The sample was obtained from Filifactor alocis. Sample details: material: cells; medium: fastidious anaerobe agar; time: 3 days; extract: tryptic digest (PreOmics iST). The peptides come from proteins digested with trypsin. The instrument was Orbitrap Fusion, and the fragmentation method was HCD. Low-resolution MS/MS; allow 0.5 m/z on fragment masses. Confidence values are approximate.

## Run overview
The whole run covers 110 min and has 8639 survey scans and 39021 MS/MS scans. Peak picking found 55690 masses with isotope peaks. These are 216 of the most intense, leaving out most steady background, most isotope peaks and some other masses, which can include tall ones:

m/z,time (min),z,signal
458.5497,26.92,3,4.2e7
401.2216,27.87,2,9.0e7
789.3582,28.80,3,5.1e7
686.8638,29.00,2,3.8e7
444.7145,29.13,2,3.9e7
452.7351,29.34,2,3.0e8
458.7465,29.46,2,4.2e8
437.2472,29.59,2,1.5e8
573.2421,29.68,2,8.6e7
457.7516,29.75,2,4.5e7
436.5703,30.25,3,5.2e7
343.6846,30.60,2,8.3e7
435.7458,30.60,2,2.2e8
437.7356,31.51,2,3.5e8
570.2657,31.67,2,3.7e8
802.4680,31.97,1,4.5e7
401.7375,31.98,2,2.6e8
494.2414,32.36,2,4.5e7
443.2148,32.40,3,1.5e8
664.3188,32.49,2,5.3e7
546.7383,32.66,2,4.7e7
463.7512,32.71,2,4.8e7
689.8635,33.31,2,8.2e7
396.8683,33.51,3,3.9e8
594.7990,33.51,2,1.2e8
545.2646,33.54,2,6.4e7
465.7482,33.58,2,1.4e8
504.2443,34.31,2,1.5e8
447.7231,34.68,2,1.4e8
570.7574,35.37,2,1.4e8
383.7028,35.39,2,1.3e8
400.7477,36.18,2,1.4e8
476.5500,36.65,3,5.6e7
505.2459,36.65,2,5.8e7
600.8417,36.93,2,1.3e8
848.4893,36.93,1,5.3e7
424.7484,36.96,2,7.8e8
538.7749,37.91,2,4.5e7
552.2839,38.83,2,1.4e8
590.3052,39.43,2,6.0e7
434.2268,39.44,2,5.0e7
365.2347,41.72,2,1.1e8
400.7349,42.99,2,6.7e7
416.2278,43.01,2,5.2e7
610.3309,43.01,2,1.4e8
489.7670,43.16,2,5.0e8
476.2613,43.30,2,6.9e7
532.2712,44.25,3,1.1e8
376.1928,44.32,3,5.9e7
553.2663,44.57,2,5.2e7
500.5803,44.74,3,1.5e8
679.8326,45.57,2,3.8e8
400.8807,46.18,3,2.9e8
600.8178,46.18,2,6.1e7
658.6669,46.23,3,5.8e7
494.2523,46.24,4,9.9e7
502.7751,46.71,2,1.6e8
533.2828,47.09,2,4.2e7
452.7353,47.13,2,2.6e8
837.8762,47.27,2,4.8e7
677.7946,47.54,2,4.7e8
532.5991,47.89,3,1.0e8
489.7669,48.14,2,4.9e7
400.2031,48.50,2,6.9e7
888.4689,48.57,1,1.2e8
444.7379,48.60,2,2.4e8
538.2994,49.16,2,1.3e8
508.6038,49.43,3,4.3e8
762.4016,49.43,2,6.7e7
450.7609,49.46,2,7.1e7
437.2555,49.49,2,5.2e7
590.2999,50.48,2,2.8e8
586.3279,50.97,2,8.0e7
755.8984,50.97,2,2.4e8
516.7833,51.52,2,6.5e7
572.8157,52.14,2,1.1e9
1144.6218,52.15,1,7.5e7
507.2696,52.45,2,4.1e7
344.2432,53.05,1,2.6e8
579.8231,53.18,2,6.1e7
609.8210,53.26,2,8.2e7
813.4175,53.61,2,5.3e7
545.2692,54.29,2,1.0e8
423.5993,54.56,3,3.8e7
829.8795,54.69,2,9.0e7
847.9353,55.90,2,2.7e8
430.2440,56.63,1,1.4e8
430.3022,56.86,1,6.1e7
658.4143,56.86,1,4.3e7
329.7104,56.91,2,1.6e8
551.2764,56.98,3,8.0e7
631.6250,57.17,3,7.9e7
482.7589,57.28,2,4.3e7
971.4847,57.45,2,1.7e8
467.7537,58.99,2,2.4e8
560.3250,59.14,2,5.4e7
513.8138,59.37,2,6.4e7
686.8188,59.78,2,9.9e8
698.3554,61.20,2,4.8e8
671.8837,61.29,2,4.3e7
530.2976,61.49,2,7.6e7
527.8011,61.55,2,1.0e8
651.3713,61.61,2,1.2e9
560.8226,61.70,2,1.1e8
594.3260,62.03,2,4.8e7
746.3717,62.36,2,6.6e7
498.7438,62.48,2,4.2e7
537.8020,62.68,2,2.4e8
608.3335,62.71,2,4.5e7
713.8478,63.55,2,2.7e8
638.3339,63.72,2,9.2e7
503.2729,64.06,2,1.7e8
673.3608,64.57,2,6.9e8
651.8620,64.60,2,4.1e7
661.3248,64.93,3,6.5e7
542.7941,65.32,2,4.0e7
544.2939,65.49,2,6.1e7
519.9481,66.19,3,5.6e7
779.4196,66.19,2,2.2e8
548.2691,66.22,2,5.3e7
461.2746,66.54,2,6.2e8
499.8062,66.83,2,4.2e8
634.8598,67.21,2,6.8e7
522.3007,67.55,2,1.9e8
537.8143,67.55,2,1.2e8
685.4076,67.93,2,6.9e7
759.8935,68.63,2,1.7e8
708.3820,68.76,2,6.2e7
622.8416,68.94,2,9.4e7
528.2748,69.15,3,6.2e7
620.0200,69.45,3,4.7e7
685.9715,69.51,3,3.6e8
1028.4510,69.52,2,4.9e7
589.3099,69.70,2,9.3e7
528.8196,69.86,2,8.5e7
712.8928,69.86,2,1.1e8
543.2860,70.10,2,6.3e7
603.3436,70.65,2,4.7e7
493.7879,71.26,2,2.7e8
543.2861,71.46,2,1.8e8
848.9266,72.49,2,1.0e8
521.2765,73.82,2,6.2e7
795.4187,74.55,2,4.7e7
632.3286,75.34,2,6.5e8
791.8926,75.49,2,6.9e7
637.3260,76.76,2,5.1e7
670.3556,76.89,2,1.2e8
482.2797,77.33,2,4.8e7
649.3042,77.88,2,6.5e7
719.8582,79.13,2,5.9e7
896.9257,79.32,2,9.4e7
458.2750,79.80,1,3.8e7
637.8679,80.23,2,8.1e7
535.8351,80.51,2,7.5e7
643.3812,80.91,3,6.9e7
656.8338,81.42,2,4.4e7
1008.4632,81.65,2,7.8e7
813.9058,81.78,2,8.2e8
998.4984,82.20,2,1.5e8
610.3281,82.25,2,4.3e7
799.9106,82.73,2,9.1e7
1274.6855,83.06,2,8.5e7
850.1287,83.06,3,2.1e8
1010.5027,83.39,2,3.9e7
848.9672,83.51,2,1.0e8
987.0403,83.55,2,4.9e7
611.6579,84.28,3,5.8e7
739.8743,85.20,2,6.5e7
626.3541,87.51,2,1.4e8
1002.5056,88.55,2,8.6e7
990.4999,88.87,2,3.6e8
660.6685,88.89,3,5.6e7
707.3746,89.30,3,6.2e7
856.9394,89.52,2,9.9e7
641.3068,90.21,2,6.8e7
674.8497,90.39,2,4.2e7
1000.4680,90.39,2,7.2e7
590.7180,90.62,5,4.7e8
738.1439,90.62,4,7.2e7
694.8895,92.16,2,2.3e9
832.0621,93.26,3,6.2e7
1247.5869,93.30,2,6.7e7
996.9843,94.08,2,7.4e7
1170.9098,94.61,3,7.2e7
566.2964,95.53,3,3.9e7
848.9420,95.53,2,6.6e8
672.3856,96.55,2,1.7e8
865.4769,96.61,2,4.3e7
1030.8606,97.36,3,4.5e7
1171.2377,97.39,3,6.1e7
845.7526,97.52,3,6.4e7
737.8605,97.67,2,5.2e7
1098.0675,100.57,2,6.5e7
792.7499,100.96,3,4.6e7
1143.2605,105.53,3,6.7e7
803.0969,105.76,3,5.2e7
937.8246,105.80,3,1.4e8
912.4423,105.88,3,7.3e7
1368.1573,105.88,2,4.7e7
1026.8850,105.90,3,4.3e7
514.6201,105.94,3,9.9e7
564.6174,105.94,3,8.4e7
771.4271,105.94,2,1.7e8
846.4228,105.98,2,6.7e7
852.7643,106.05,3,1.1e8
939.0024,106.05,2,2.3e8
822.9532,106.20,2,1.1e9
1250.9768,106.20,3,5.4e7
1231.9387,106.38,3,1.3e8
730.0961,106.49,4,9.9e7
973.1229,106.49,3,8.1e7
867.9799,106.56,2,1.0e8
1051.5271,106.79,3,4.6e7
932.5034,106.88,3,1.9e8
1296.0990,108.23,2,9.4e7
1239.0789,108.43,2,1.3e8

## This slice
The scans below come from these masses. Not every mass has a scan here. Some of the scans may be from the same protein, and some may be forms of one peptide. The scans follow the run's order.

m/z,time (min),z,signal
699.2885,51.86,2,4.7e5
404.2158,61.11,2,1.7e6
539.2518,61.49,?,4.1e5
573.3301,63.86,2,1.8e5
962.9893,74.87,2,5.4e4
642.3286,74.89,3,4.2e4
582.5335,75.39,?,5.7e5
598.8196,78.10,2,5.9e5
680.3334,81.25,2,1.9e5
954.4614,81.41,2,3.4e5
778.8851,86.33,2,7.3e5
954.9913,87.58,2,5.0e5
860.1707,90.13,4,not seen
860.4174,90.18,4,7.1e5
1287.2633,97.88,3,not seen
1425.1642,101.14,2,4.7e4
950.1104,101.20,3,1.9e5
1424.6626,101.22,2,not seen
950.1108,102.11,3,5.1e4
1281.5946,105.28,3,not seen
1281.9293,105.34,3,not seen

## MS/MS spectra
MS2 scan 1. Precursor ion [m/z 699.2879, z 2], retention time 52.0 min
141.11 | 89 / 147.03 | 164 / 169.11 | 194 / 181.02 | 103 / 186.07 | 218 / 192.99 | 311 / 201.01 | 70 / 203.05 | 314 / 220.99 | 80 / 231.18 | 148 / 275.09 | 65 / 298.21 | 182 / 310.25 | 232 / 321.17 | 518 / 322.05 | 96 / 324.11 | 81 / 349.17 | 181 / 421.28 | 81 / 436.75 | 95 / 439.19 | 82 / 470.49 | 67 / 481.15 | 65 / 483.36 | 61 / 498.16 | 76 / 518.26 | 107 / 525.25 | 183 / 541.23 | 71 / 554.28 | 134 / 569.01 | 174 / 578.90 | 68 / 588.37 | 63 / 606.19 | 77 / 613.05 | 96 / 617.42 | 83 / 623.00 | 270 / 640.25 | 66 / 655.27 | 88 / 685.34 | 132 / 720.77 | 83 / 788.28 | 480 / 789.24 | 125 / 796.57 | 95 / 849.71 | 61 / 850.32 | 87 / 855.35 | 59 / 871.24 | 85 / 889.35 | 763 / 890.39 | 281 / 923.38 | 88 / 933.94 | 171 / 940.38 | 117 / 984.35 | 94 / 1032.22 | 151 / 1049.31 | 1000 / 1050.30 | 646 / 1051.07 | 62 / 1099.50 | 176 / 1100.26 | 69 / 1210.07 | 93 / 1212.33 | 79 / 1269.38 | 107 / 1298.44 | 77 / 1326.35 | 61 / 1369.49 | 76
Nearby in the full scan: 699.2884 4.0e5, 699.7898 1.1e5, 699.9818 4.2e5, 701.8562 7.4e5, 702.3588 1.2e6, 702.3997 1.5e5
Annotation: {"147.03": "y1", "310.25": "y2", "439.19": "y3", "554.28": "y4", "788.28": "y6", "889.35": "y7", "1049.31": "y8", "525.25": "y8^2", "1212.33": "y9", "1269.38": "y10", "1326.35": "y11", "186.07": "b3", "349.17": "b4", "421.28": "y3-H2O", "321.17": "a4", "481.15": "a5", "789.24": "y6 M+1", "890.39": "y7 M+1", "1050.30": "y8 M+1"}
Call: AGGYC[+57.0215]TSFDEYK [0.99]
Source protein: Oligoendopeptidase, M3 family (HMPREF0389_00926, D6GQF1)

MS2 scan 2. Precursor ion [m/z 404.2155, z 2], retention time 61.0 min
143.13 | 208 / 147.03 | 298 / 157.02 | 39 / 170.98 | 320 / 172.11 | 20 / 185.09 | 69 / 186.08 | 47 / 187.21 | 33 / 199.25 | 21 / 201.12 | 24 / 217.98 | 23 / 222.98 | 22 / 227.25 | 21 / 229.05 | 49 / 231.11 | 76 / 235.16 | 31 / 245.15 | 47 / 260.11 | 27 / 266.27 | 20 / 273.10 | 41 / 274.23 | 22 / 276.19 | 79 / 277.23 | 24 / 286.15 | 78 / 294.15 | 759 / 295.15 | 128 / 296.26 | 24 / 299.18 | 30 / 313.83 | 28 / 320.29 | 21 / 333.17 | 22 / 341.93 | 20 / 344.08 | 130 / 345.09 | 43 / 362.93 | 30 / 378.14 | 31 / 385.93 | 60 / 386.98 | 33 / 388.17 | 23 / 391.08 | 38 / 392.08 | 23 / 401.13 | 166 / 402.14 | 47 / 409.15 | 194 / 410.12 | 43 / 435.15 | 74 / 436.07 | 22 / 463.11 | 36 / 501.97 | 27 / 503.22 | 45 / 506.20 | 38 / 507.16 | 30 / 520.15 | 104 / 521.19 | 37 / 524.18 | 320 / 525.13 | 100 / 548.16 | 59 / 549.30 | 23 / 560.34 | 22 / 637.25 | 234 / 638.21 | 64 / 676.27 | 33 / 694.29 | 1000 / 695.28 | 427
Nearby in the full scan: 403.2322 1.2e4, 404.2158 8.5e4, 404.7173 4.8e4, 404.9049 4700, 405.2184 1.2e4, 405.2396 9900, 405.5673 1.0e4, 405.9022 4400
Annotation: {"147.03": "y1", "294.15": "y2", "409.15": "y3", "524.18": "y4", "637.25": "y5", "694.29": "y6", "170.98": "b2", "506.20": "y4-H2O", "676.27": "y6-H2O", "143.13": "a2", "410.12": "y3 M+1", "525.13": "y4 M+1", "638.21": "y5 M+1", "695.28": "y6 M+1"}
Call: LGIDDFK [0.99]
Source protein: Oligoendopeptidase, M3 family (HMPREF0389_00926, D6GQF1)

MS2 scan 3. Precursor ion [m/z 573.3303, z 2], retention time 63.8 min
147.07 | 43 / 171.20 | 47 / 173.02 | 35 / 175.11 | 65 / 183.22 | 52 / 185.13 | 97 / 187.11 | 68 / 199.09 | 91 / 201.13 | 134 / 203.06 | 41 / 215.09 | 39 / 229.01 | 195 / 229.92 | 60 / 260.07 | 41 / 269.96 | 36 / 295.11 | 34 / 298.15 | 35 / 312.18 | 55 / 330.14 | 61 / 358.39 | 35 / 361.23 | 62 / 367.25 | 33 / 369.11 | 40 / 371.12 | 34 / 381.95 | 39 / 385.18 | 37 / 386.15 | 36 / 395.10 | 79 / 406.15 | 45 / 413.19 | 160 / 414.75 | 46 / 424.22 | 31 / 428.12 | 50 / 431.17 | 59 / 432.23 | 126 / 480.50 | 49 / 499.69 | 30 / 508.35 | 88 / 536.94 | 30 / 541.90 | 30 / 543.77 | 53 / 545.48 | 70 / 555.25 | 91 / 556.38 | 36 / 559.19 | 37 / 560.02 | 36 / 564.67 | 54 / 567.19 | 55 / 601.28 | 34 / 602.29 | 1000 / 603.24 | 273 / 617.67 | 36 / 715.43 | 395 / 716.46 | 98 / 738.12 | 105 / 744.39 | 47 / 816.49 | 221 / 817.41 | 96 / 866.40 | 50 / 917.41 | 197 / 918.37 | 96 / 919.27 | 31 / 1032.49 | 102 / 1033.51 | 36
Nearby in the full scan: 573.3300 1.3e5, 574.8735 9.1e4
Annotation: {"175.11": "y1", "361.23": "y3", "432.23": "y4", "602.29": "y6", "715.43": "y7", "816.49": "y8", "917.41": "y9", "1032.49": "y10", "229.01": "b2", "330.14": "b3", "431.17": "b4", "601.28": "b6", "312.18": "b3-H2O", "413.19": "b4-H2O", "201.13": "a2", "603.24": "y6 M+1", "716.46": "y7 M+1", "817.41": "y8 M+1", "918.37": "y9 M+1", "1033.51": "y10 M+1"}
Call: LDTTIGLASVR [0.99]
Source protein: Oligoendopeptidase, M3 family (HMPREF0389_00926, D6GQF1)

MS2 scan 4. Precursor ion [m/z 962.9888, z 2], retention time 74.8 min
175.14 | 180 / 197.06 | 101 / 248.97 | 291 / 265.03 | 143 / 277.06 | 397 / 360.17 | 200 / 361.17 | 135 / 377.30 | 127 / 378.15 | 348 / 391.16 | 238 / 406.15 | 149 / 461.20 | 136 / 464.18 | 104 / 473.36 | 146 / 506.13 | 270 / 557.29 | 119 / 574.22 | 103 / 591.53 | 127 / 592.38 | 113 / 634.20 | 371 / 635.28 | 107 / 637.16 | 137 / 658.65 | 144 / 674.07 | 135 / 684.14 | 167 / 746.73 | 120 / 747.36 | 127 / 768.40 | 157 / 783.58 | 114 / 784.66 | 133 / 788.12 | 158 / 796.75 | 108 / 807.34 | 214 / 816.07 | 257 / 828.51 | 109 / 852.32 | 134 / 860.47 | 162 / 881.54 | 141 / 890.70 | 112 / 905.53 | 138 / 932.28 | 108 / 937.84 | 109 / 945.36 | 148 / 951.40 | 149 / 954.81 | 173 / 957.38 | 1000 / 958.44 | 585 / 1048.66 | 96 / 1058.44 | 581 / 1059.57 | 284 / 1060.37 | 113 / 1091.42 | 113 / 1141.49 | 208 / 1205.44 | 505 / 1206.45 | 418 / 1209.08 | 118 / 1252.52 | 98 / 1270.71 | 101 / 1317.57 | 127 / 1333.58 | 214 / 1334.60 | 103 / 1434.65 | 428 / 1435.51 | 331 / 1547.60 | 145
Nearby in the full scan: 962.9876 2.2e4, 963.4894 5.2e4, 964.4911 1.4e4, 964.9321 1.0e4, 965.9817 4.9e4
Annotation: {"175.14": "y1", "391.16": "y3", "506.13": "y4", "634.20": "y5", "747.36": "y6", "860.47": "y7", "957.38": "y8", "1058.44": "y9", "1205.44": "y10", "1333.58": "y11", "1434.65": "y12", "1547.60": "y13", "277.06": "b2", "378.15": "b3", "360.17": "b3-H2O", "574.22": "b5-H2O", "951.40": "b8-NH3", "635.28": "y5 M+1", "958.44": "y8 M+1", "1059.57": "y9 M+1", "1206.45": "y10 M+1", "1334.60": "y11 M+1", "1435.51": "y12 M+1"}
Call: IYTLTQM[+15.9949]TPLLQDTDR [0.99]
Source protein: Oligoendopeptidase, M3 family (HMPREF0389_00926, D6GQF1)

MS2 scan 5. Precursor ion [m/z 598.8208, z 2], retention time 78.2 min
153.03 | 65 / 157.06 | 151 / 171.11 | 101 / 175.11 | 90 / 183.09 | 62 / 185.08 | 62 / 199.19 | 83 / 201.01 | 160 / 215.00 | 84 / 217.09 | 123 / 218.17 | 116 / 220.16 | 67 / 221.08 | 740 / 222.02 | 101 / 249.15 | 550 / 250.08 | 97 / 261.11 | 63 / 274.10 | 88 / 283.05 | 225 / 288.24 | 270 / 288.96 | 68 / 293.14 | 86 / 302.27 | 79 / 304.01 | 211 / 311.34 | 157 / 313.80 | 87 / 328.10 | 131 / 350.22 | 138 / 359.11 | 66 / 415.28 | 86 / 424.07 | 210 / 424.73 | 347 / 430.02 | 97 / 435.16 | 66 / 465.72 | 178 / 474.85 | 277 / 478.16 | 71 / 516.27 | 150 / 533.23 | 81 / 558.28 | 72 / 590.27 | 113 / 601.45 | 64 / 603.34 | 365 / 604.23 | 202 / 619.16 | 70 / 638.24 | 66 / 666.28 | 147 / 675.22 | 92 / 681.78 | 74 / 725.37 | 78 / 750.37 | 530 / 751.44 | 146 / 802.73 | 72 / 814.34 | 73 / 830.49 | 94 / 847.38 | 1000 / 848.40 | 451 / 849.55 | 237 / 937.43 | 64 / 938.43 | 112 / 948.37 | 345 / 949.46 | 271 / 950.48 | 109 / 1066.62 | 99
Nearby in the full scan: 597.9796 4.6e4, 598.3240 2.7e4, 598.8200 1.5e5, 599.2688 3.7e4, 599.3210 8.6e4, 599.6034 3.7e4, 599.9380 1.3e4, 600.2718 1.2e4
Annotation: {"175.11": "y1", "288.24": "y2", "516.27": "y4", "603.34": "y5", "302.27": "y5^2", "750.37": "y6", "847.38": "y7", "424.73": "y7^2", "948.37": "y8", "474.85": "y8^2", "249.15": "b2", "350.22": "b3", "157.06": "y1-H2O", "830.49": "y7-NH3", "221.08": "a2", "751.44": "y6 M+1", "848.40": "y7 M+1"}
Call: TFTPFSVELR [0.99]
Source protein: Oligoendopeptidase, M3 family (HMPREF0389_00926, D6GQF1)

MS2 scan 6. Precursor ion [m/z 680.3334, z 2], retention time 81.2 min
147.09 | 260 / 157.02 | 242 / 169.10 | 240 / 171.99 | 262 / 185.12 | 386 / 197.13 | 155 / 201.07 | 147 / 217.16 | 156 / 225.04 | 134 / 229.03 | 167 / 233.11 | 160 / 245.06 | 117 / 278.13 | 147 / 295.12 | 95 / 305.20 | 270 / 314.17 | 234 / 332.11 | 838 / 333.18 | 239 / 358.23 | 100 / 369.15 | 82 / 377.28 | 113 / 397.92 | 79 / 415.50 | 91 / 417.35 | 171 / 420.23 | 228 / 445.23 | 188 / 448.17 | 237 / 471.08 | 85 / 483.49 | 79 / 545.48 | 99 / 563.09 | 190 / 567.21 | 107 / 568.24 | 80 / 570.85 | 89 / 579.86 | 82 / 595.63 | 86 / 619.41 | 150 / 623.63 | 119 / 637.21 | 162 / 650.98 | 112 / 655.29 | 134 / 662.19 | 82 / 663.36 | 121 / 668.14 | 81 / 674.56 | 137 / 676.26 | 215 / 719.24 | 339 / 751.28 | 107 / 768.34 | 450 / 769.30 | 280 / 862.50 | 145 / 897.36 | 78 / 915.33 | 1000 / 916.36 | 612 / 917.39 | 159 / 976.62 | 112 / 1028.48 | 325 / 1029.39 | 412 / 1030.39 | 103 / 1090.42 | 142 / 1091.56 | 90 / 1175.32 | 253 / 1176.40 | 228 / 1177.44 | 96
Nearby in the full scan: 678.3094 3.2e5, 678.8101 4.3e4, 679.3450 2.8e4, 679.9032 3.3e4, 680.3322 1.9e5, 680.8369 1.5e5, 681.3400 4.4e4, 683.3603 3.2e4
Annotation: {"147.09": "y1", "305.20": "y3", "420.23": "y4", "567.21": "y5", "768.34": "y7", "915.33": "y8", "1028.48": "y9", "185.12": "b2", "332.11": "b3", "445.23": "b4", "751.28": "y7-NH3", "897.36": "y8-H2O", "314.17": "b3-H2O", "157.02": "a2", "769.30": "y7 M+1", "916.36": "y8 M+1"}
Call: SPFIFSNFN[+0.9840]GTK [0.99]
Source protein: Oligoendopeptidase, M3 family (HMPREF0389_00926, D6GQF1)

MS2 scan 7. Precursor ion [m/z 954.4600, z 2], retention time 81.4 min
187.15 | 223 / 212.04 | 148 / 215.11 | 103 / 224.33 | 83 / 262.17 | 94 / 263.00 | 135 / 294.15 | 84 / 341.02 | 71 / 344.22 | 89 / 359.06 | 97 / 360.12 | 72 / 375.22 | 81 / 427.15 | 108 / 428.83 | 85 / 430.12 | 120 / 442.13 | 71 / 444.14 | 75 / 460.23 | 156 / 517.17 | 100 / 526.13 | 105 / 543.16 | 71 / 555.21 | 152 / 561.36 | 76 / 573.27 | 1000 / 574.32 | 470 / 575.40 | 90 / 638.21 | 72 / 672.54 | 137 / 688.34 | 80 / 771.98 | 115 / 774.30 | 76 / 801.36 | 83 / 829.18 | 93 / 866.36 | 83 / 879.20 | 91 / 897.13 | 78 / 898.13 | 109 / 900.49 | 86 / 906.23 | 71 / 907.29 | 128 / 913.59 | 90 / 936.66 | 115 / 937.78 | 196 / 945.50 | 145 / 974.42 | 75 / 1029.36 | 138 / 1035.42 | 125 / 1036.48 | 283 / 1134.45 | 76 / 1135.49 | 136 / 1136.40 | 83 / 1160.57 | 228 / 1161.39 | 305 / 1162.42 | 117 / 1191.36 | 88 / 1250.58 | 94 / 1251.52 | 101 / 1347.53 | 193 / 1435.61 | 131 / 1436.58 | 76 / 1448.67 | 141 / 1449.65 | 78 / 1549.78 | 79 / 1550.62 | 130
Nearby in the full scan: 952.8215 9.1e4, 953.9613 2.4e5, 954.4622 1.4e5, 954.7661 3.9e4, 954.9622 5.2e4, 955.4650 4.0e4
Annotation: {"262.17": "y2", "375.22": "y3", "573.27": "y5", "672.54": "y6", "900.49": "y8", "1029.36": "y9", "1160.57": "y10", "897.13": "y16^2", "212.04": "b2", "359.06": "b3", "460.23": "b4", "561.36": "b5", "555.21": "y5-H2O", "341.02": "b3-H2O", "442.13": "b4-H2O", "543.16": "b5-H2O", "574.32": "y5 M+1"}
Call: NPM[+15.9949]TTSVMEDIVPTLDK with an M+1 precursor [0.99]
Source protein: Oligoendopeptidase, M3 family (HMPREF0389_00926, D6GQF1)

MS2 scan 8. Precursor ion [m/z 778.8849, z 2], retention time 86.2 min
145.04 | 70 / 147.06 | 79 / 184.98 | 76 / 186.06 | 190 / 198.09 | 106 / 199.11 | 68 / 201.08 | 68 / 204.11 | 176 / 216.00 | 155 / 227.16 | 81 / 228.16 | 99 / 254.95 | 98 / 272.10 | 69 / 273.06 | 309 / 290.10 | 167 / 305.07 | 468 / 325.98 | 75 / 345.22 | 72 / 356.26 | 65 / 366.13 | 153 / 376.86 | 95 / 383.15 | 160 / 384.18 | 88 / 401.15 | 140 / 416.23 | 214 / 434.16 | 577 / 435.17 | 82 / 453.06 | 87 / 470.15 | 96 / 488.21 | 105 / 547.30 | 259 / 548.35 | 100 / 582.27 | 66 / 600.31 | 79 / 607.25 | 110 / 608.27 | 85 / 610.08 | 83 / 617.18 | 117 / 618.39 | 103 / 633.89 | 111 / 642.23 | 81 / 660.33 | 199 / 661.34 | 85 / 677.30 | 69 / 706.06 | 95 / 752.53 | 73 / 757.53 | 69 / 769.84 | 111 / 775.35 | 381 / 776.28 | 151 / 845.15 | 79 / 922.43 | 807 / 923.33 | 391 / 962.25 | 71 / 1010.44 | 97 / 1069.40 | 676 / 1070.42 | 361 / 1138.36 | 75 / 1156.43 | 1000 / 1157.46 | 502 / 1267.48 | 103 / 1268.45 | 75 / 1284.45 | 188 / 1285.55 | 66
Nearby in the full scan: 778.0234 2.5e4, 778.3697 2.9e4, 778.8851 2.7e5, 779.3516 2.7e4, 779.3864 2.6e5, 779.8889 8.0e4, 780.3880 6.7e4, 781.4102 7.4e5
Annotation: {"147.06": "y1", "204.11": "y2", "305.07": "y3", "434.16": "y4", "547.30": "y5", "660.33": "y6", "775.35": "y7", "922.43": "y8", "1069.40": "y9", "1156.43": "y10", "1284.45": "y11", "186.06": "b3", "273.06": "b4", "401.15": "b5", "488.21": "b6", "1010.44": "b10", "416.23": "y4-H2O", "1267.48": "y11-NH3", "633.89": "y11-H2O^2", "254.95": "b4-H2O", "383.15": "b5-H2O", "470.15": "b6-H2O", "617.18": "b7-H2O", "607.25": "a7", "769.84": "p-H2O^2", "435.17": "y4 M+1", "548.35": "y5 M+1", "661.34": "y6 M+1", "776.28": "y7 M+1", "923.33": "y8 M+1", "1070.42": "y9 M+1", "1157.46": "y10 M+1", "1268.45": "y11-NH3 M+1", "1285.55": "y11 M+1"}
Call: AGGSQSFFDLIETGK [0.99]
Source protein: Oligoendopeptidase, M3 family (HMPREF0389_00926, D6GQF1)

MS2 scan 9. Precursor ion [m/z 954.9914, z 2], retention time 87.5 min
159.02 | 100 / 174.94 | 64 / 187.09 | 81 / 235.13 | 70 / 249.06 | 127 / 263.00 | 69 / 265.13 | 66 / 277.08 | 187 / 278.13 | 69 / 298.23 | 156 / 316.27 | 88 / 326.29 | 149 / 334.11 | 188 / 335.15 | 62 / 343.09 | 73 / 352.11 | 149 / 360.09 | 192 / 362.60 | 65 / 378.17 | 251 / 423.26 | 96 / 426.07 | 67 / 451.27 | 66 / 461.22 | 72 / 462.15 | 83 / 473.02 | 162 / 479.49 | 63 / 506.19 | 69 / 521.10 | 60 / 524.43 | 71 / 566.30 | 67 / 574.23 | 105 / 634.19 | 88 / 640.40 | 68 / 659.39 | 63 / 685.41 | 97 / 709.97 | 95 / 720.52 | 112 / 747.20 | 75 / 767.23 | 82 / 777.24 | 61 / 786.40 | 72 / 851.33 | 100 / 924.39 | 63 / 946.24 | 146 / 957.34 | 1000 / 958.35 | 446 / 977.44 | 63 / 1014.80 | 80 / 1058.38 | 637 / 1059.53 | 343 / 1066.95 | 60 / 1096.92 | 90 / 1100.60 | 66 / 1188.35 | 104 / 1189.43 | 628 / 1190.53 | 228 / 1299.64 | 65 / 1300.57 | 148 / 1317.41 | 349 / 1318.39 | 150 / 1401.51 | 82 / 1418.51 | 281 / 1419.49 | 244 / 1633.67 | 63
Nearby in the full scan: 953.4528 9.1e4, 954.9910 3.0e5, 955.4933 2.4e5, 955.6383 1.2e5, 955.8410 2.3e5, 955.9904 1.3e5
Against scan 4, this peptide measures about 15.99 Da lighter. Shared peaks include that scan's b2, b3, y1, y4, y5, y6, y8 and y9. Shifted by that mass: that scan's y10 to 1189.43, y11 to 1317.41, y12 to 1418.51.
Annotation: {"174.94": "y1", "506.19": "y4", "634.19": "y5", "747.20": "y6", "957.34": "y8", "1058.38": "y9", "1189.43": "y10", "1317.41": "y11", "659.39": "y11^2", "1418.51": "y12", "709.97": "y12^2", "277.08": "b2", "378.17": "b3", "851.33": "b7", "1300.57": "y11-NH3", "1401.51": "y12-NH3", "360.09": "b3-H2O", "473.02": "b4-H2O", "574.23": "b5-H2O", "249.06": "a2", "924.39": "a8", "958.35": "y8 M+1", "1059.53": "y9 M+1", "1190.53": "y10 M+1", "1318.39": "y11 M+1", "1419.49": "y12 M+1"}
Call: IYTLTQMTPLLQDTDR [0.99]
Source protein: Oligoendopeptidase, M3 family (HMPREF0389_00926, D6GQF1)

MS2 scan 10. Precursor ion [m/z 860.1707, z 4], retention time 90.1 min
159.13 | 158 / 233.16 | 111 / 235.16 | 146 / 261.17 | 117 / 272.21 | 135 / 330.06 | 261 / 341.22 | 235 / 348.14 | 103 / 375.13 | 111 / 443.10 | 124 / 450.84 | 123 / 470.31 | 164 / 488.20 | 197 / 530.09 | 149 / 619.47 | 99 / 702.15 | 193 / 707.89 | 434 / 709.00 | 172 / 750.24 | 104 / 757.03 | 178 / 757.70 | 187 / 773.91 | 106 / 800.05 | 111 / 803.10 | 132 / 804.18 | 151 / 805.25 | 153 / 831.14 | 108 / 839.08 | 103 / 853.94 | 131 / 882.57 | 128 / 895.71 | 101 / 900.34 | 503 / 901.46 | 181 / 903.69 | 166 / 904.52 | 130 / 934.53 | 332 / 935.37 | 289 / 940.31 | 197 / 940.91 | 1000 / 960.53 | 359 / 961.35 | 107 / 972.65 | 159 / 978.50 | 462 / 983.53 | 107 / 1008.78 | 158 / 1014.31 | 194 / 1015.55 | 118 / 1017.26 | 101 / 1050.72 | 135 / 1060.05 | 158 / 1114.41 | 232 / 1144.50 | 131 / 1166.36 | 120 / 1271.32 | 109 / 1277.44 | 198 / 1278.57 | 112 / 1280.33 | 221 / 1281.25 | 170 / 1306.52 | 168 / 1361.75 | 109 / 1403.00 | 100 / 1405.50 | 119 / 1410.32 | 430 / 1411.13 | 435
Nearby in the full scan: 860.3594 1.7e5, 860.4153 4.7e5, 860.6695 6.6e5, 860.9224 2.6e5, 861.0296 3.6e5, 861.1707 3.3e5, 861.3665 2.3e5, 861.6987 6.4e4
Annotation: {"530.09": "y4", "702.15": "y6", "803.10": "y7", "900.34": "y8", "450.84": "y8^2", "1014.31": "y9", "1306.52": "y11", "1405.50": "y12", "1280.33": "y22^2", "853.94": "y22^3", "1361.75": "y23^2", "1410.32": "y24^2", "940.91": "y24^3", "978.50": "y25^3", "159.13": "b2", "272.21": "b3", "1017.26": "b18^2", "488.20": "b5-H2O", "934.53": "b17-H2O^2 or y24-H2O^3", "901.46": "y8 M+1"}
Call: SAISFLPYGATIDHFQHFVYENPTATPEER [0.90]
Source protein: Oligoendopeptidase, M3 family (HMPREF0389_00926, D6GQF1)

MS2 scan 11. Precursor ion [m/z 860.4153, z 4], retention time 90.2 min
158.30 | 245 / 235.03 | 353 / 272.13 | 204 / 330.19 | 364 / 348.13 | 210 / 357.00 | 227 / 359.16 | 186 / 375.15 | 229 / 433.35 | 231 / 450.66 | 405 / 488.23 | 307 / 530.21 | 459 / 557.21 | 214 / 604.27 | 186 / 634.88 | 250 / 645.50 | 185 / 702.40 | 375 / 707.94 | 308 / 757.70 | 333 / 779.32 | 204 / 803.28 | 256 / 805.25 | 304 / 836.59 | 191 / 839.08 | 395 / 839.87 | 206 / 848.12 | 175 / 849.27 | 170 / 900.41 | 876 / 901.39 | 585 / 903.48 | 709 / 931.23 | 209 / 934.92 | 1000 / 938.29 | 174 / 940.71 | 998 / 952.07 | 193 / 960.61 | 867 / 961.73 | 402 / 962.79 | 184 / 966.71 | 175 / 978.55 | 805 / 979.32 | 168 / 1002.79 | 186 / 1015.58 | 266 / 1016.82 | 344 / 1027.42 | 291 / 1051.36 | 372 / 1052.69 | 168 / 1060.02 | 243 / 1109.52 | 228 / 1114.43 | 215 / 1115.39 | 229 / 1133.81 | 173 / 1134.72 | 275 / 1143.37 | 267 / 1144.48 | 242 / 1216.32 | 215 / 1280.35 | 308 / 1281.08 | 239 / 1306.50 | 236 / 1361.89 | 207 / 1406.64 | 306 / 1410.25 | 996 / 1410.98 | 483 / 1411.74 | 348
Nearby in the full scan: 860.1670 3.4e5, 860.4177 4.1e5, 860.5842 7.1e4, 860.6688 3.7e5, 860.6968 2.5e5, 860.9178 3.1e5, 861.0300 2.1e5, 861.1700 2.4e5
Compared with scan 10, the neutral mass is about 0.98 Da heavier. Recurring here: scan 10's y4, y6, y7, y8, y8^2, y22^2, y24^3 and y25^3.
Annotation: {"433.35": "y3", "530.21": "y4", "702.40": "y6", "803.28": "y7", "900.41": "y8", "450.66": "y8^2", "1015.58": "y9", "1406.64": "y12", "1109.52": "y18^2", "1280.35": "y22^2", "1410.98": "y24^2", "940.71": "y24^3", "978.55": "y25^3", "272.13": "b3", "359.16": "b4", "1016.82": "b18^2", "488.23": "b5-H2O", "901.39": "y8 M+1"}
Call: SAISFLPYGATIDHFQHFVYEN[+0.9840]PTATPEER [0.65]; else SAISFLPYGATIDHFQHFVYENPTATPEER with an M+1 precursor [0.25]
The extra dalton could be deamidation or an isotope peak.
Source protein: Oligoendopeptidase, M3 family (HMPREF0389_00926, D6GQF1)

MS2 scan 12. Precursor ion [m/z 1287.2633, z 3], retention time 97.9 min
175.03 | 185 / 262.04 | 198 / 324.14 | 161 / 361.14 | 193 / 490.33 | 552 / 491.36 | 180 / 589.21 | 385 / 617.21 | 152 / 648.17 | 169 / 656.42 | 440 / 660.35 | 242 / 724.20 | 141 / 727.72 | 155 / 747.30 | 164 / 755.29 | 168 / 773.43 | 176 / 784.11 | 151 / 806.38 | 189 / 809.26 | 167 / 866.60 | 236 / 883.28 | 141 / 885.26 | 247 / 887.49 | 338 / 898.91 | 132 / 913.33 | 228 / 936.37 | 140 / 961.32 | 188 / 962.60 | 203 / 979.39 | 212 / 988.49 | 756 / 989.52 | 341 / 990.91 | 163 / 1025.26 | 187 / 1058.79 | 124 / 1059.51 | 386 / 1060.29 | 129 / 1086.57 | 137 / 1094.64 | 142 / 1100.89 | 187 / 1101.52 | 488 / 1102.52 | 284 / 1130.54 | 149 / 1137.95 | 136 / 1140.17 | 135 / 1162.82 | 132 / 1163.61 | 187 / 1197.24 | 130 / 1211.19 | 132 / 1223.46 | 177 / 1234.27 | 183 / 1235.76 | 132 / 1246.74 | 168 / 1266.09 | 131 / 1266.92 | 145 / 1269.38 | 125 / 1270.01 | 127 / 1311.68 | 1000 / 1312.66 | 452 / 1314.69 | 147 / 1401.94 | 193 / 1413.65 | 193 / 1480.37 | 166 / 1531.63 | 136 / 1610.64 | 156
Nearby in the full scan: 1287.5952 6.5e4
Annotation: {"175.03": "y1", "262.04": "y2", "361.14": "y3", "490.33": "y4", "589.21": "y5", "660.35": "y6", "773.43": "y7", "887.49": "y8", "988.49": "y9", "1101.52": "y10", "1311.68": "y12", "656.42": "y12^2", "1059.51": "b9", "324.14": "a3", "491.36": "y4 M+1", "989.52": "y9 M+1", "1312.66": "y12 M+1"}
Call: HTIDTTDQFYEEENAFM[+15.9949]DENTPIITNLAVEVSR with an M+1 precursor [0.85]
Source protein: Oligoendopeptidase, M3 family (HMPREF0389_00926, D6GQF1)

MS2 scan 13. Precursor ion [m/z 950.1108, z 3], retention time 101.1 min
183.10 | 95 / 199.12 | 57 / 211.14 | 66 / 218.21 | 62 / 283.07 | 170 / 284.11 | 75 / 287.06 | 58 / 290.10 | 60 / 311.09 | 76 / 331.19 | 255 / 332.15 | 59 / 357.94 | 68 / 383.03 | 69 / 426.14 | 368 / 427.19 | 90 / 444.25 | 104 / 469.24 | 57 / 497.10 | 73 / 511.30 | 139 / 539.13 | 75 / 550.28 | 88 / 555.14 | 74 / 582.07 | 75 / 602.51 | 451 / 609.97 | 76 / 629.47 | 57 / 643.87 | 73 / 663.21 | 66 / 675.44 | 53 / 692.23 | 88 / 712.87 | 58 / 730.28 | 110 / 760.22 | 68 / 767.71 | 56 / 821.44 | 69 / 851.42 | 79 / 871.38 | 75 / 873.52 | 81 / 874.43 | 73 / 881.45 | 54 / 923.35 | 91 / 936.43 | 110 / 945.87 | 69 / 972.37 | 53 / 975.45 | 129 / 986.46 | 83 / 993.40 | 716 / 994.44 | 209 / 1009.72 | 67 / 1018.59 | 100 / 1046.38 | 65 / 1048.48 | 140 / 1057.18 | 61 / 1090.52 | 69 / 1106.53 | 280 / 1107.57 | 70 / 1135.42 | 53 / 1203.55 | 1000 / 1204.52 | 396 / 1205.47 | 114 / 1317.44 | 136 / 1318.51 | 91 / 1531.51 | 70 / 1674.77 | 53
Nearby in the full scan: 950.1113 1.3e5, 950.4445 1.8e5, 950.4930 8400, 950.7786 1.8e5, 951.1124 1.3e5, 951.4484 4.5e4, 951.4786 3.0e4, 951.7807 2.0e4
Annotation: {"218.21": "y2", "331.19": "y3", "444.25": "y4", "692.23": "y6", "821.44": "y7", "936.43": "y8", "993.40": "y9", "497.10": "y9^2", "1106.53": "y10", "1203.55": "y11", "602.51": "y11^2", "1674.77": "y16", "311.09": "b2", "426.14": "b3", "539.13": "b4", "1046.38": "b8", "1531.51": "b13", "675.44": "y6-NH3", "283.07": "a2", "975.45": "y18^2 or y9-H2O", "994.44": "y9 M+1", "1107.57": "y10 M+1", "1204.52": "y11 M+1"}
Call: FYDIAC[+57.0215]EFQDGNANPIGDETFIIAK [0.99]
Source protein: Oligoendopeptidase, M3 family (HMPREF0389_00926, D6GQF1)

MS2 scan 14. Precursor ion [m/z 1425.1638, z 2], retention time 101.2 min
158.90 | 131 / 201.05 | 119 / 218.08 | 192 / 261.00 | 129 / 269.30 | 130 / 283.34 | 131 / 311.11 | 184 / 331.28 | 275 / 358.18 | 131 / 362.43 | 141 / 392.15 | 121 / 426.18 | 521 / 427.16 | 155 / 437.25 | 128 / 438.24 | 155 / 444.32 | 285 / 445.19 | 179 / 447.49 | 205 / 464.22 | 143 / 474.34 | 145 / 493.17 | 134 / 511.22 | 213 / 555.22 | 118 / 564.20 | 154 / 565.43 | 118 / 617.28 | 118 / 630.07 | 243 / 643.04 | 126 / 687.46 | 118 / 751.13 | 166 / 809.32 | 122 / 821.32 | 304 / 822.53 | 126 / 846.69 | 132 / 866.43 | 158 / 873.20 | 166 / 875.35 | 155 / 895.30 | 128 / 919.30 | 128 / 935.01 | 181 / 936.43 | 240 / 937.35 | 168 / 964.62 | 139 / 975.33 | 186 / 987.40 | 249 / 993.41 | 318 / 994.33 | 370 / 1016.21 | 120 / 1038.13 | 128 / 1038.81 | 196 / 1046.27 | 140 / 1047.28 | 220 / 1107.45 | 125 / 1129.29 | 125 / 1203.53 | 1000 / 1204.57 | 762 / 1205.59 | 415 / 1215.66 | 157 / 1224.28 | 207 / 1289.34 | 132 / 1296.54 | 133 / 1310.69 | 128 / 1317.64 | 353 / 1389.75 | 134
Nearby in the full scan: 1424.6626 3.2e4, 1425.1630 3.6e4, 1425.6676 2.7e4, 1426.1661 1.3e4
Annotation: {"218.08": "y2", "331.28": "y3", "444.32": "y4", "821.32": "y7", "936.43": "y8", "993.41": "y9", "1203.53": "y11", "1317.64": "y12", "311.11": "b2", "426.18": "b3", "1046.27": "b8", "1289.34": "b10", "201.05": "y2-NH3", "511.22": "a4", "975.33": "y18^2 or y9-H2O", "427.16": "b3 M+1", "937.35": "y8 M+1", "1204.57": "y11 M+1"}
Call: FYDIAC[+57.0215]EFQDGNANPIGDETFIIAK with an M+1 precursor [0.98]
Source protein: Oligoendopeptidase, M3 family (HMPREF0389_00926, D6GQF1)

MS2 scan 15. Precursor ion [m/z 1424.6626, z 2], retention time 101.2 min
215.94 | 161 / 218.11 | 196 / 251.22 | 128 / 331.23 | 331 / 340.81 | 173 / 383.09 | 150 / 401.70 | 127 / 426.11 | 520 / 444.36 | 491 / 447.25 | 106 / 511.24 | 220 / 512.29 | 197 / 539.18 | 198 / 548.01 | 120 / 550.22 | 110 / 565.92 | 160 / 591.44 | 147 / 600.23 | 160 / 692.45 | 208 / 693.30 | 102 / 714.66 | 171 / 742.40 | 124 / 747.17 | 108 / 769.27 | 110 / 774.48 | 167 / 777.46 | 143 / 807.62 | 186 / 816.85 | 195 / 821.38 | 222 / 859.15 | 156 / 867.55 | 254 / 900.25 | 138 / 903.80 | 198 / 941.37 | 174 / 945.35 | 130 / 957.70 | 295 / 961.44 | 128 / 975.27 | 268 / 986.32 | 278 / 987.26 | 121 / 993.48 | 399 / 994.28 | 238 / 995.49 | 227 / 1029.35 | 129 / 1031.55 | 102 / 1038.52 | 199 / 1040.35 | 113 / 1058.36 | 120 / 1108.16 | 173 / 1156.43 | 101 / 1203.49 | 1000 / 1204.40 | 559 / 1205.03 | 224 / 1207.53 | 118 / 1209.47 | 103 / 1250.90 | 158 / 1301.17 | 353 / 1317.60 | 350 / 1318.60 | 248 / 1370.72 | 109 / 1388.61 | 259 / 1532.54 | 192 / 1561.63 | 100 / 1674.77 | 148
Same neutral mass as scan 13, in a different charge state and at about the same time. Recurring here: scan 13's y2, y3, y4, y6, y7, y9, y11 and y16.
Annotation: {"218.11": "y2", "331.23": "y3", "444.36": "y4", "591.44": "y5", "692.45": "y6", "821.38": "y7", "993.48": "y9", "1203.49": "y11", "1317.60": "y12", "1388.61": "y13", "1674.77": "y16", "426.11": "b3", "539.18": "b4", "1370.72": "y13-H2O", "1156.43": "b9-H2O", "511.24": "a4", "693.30": "y6 M+1", "994.28": "y9 M+1", "1204.40": "y11 M+1", "1318.60": "y12 M+1"}
Call: FYDIAC[+57.0215]EFQDGNANPIGDETFIIAK [0.99]
Source protein: Oligoendopeptidase, M3 family (HMPREF0389_00926, D6GQF1)

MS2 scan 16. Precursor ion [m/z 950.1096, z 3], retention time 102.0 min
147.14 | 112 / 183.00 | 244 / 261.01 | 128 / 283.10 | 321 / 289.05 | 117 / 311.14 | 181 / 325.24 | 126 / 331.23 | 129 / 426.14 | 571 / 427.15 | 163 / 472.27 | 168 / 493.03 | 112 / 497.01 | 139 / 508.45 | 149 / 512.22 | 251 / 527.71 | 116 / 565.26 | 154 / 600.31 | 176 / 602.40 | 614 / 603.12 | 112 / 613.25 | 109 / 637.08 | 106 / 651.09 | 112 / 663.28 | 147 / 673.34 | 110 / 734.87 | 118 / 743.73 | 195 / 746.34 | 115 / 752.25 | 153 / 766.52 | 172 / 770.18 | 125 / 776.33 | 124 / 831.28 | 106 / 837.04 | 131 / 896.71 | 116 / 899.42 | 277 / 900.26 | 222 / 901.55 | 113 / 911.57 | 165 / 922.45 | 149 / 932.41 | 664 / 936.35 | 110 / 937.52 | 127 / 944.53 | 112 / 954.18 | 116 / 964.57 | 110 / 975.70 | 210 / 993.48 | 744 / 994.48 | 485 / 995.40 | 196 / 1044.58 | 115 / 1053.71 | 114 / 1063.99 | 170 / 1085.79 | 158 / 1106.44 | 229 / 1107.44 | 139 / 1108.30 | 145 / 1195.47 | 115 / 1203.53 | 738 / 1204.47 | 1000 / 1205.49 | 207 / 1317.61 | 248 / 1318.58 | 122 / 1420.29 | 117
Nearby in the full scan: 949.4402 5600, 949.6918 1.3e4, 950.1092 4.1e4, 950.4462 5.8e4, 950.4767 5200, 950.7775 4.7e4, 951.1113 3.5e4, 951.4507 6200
The same precursor as scan 13. Recurring here: scan 13's b2, b3, y3, y8, y9, y10, y11 and y11^2.
Annotation: {"147.14": "y1", "331.23": "y3", "936.35": "y8", "993.48": "y9", "1106.44": "y10", "1203.53": "y11", "602.40": "y11^2", "1317.61": "y12", "975.70": "y18^2", "311.14": "b2", "426.14": "b3", "770.18": "b6", "899.42": "b7", "766.52": "b13^2", "283.10": "a2", "752.25": "b6-H2O or y14^2", "427.15": "b3 M+1", "994.48": "y9 M+1", "1107.44": "y10 M+1", "1318.58": "y12 M+1"}
Call: FYDIAC[+57.0215]EFQDGNANPIGDETFIIAK [0.99]
Source protein: Oligoendopeptidase, M3 family (HMPREF0389_00926, D6GQF1)

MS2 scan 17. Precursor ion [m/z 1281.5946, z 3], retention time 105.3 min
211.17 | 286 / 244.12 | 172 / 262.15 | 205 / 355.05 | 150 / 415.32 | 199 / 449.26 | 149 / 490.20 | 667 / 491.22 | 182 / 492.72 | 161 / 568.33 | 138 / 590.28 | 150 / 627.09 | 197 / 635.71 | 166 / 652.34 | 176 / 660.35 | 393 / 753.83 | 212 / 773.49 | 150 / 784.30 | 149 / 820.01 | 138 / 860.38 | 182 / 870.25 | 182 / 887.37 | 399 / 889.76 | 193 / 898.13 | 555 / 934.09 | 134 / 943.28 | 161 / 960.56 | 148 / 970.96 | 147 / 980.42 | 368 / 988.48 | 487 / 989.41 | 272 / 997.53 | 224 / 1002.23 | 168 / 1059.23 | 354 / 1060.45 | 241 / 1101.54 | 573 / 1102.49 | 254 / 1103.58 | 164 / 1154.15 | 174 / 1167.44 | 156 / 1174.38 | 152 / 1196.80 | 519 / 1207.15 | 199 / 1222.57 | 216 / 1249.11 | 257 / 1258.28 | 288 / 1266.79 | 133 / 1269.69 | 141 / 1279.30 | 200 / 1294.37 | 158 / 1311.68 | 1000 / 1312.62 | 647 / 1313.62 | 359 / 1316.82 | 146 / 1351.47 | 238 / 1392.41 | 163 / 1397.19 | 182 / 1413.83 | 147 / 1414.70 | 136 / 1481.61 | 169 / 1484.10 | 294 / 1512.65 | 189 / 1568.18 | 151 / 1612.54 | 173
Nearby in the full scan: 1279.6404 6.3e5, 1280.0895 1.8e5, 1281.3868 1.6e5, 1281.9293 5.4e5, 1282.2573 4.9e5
Annotation: {"262.15": "y2", "490.20": "y4", "660.35": "y6", "773.49": "y7", "887.37": "y8", "988.48": "y9", "1101.54": "y10", "1311.68": "y12", "568.33": "b5", "784.30": "b7", "1059.23": "b9", "1222.57": "b10", "1351.47": "b11", "898.13": "b15^2", "1266.79": "b21^2", "244.12": "y2-H2O", "1207.15": "b20-H2O^2", "491.22": "y4 M+1", "989.41": "y9 M+1", "1102.49": "y10 M+1", "1312.62": "y12 M+1"}
Call: HTIDTTDQFYEEENAFMDENTPIITNLAVEVSR [0.99]
Source protein: Oligoendopeptidase, M3 family (HMPREF0389_00926, D6GQF1)

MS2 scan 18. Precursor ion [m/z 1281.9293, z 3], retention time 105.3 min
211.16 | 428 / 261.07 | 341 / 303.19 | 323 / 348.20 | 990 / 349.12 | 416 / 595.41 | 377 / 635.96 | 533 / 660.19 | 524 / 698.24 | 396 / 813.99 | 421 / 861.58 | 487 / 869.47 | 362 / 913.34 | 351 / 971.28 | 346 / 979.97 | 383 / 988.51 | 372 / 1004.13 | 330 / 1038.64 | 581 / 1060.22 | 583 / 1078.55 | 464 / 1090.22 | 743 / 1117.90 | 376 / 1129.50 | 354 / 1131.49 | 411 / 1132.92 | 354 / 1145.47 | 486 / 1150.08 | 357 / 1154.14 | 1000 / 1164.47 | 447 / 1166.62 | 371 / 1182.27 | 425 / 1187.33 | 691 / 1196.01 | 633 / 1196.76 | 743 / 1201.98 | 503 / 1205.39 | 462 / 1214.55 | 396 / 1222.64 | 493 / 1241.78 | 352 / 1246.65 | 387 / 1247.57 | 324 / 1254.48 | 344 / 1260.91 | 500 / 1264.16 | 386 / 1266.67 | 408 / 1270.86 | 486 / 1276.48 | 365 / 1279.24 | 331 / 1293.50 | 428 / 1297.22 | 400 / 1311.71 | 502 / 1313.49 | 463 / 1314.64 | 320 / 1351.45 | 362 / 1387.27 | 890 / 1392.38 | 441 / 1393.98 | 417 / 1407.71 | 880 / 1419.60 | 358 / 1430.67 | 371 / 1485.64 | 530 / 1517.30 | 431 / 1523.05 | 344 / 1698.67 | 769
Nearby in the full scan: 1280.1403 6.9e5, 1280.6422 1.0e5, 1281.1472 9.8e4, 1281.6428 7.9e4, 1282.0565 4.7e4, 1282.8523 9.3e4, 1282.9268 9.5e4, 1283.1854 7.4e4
Annotation: {"660.19": "y6", "988.51": "y9", "1214.55": "y11", "1311.71": "y12", "1117.90": "y20^2", "1182.27": "y21^2", "1246.65": "y22^2", "1222.64": "b10", "1351.45": "b11", "971.28": "b16^2", "1266.67": "b21^2", "211.16": "a2"}
Call: HTIDTTDQFYEEENAFMDENTPIITNLAVEVSR with an M+1 precursor [0.75]
Source protein: Oligoendopeptidase, M3 family (HMPREF0389_00926, D6GQF1), if the peptide is right

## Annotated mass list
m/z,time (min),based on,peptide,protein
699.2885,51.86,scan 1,AGGYC[+57.0215]TSFDEYK,"Oligoendopeptidase, M3 family (D6GQF1)"
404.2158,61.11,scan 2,LGIDDFK,"Oligoendopeptidase, M3 family (D6GQF1)"
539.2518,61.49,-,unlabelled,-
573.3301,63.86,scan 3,LDTTIGLASVR,"Oligoendopeptidase, M3 family (D6GQF1)"
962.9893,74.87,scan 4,IYTLTQM[+15.9949]TPLLQDTDR,"Oligoendopeptidase, M3 family (D6GQF1)"
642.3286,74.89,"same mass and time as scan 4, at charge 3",IYTLTQM[+15.9949]TPLLQDTDR,"Oligoendopeptidase, M3 family (D6GQF1)"
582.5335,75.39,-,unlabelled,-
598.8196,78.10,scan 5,TFTPFSVELR,"Oligoendopeptidase, M3 family (D6GQF1)"
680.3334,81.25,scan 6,SPFIFSNFN[+0.9840]GTK,"Oligoendopeptidase, M3 family (D6GQF1)"
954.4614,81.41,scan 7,NPM[+15.9949]TTSVMEDIVPTLDK with an M+1 precursor,"Oligoendopeptidase, M3 family (D6GQF1)"
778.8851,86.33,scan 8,AGGSQSFFDLIETGK,"Oligoendopeptidase, M3 family (D6GQF1)"
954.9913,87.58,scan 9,IYTLTQMTPLLQDTDR,"Oligoendopeptidase, M3 family (D6GQF1)"
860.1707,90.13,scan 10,SAISFLPYGATIDHFQHFVYENPTATPEER,"Oligoendopeptidase, M3 family (D6GQF1)"
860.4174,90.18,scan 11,SAISFLPYGATIDHFQHFVYEN[+0.9840]PTATPEER (uncertain),"Oligoendopeptidase, M3 family (D6GQF1)"
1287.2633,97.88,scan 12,HTIDTTDQFYEEENAFM[+15.9949]DENTPIITNLAVEVSR with an M+1 precursor,"Oligoendopeptidase, M3 family (D6GQF1)"
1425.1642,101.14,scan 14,FYDIAC[+57.0215]EFQDGNANPIGDETFIIAK with an M+1 precursor,"Oligoendopeptidase, M3 family (D6GQF1)"
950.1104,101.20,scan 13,FYDIAC[+57.0215]EFQDGNANPIGDETFIIAK,"Oligoendopeptidase, M3 family (D6GQF1)"
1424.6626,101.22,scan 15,FYDIAC[+57.0215]EFQDGNANPIGDETFIIAK,"Oligoendopeptidase, M3 family (D6GQF1)"
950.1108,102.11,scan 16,FYDIAC[+57.0215]EFQDGNANPIGDETFIIAK,"Oligoendopeptidase, M3 family (D6GQF1)"
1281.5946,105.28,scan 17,HTIDTTDQFYEEENAFMDENTPIITNLAVEVSR,"Oligoendopeptidase, M3 family (D6GQF1)"
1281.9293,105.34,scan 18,HTIDTTDQFYEEENAFMDENTPIITNLAVEVSR with an M+1 precursor (uncertain),"Oligoendopeptidase, M3 family (D6GQF1), if the peptide is right"

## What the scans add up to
- Scans 1, 2, 3, 4, 5, 6, 7, 8, 9, 10, 11, 12, 13, 14, 15, 16 and 17: 11 peptides of Oligoendopeptidase, M3 family (HMPREF0389_00926, D6GQF1). These scans cover residues 50-93, 155-170, 242-251, 258-289, 324-347, 415-444, 519-533 and 536-552 of its 559 residues. Scan 18 may belong here too.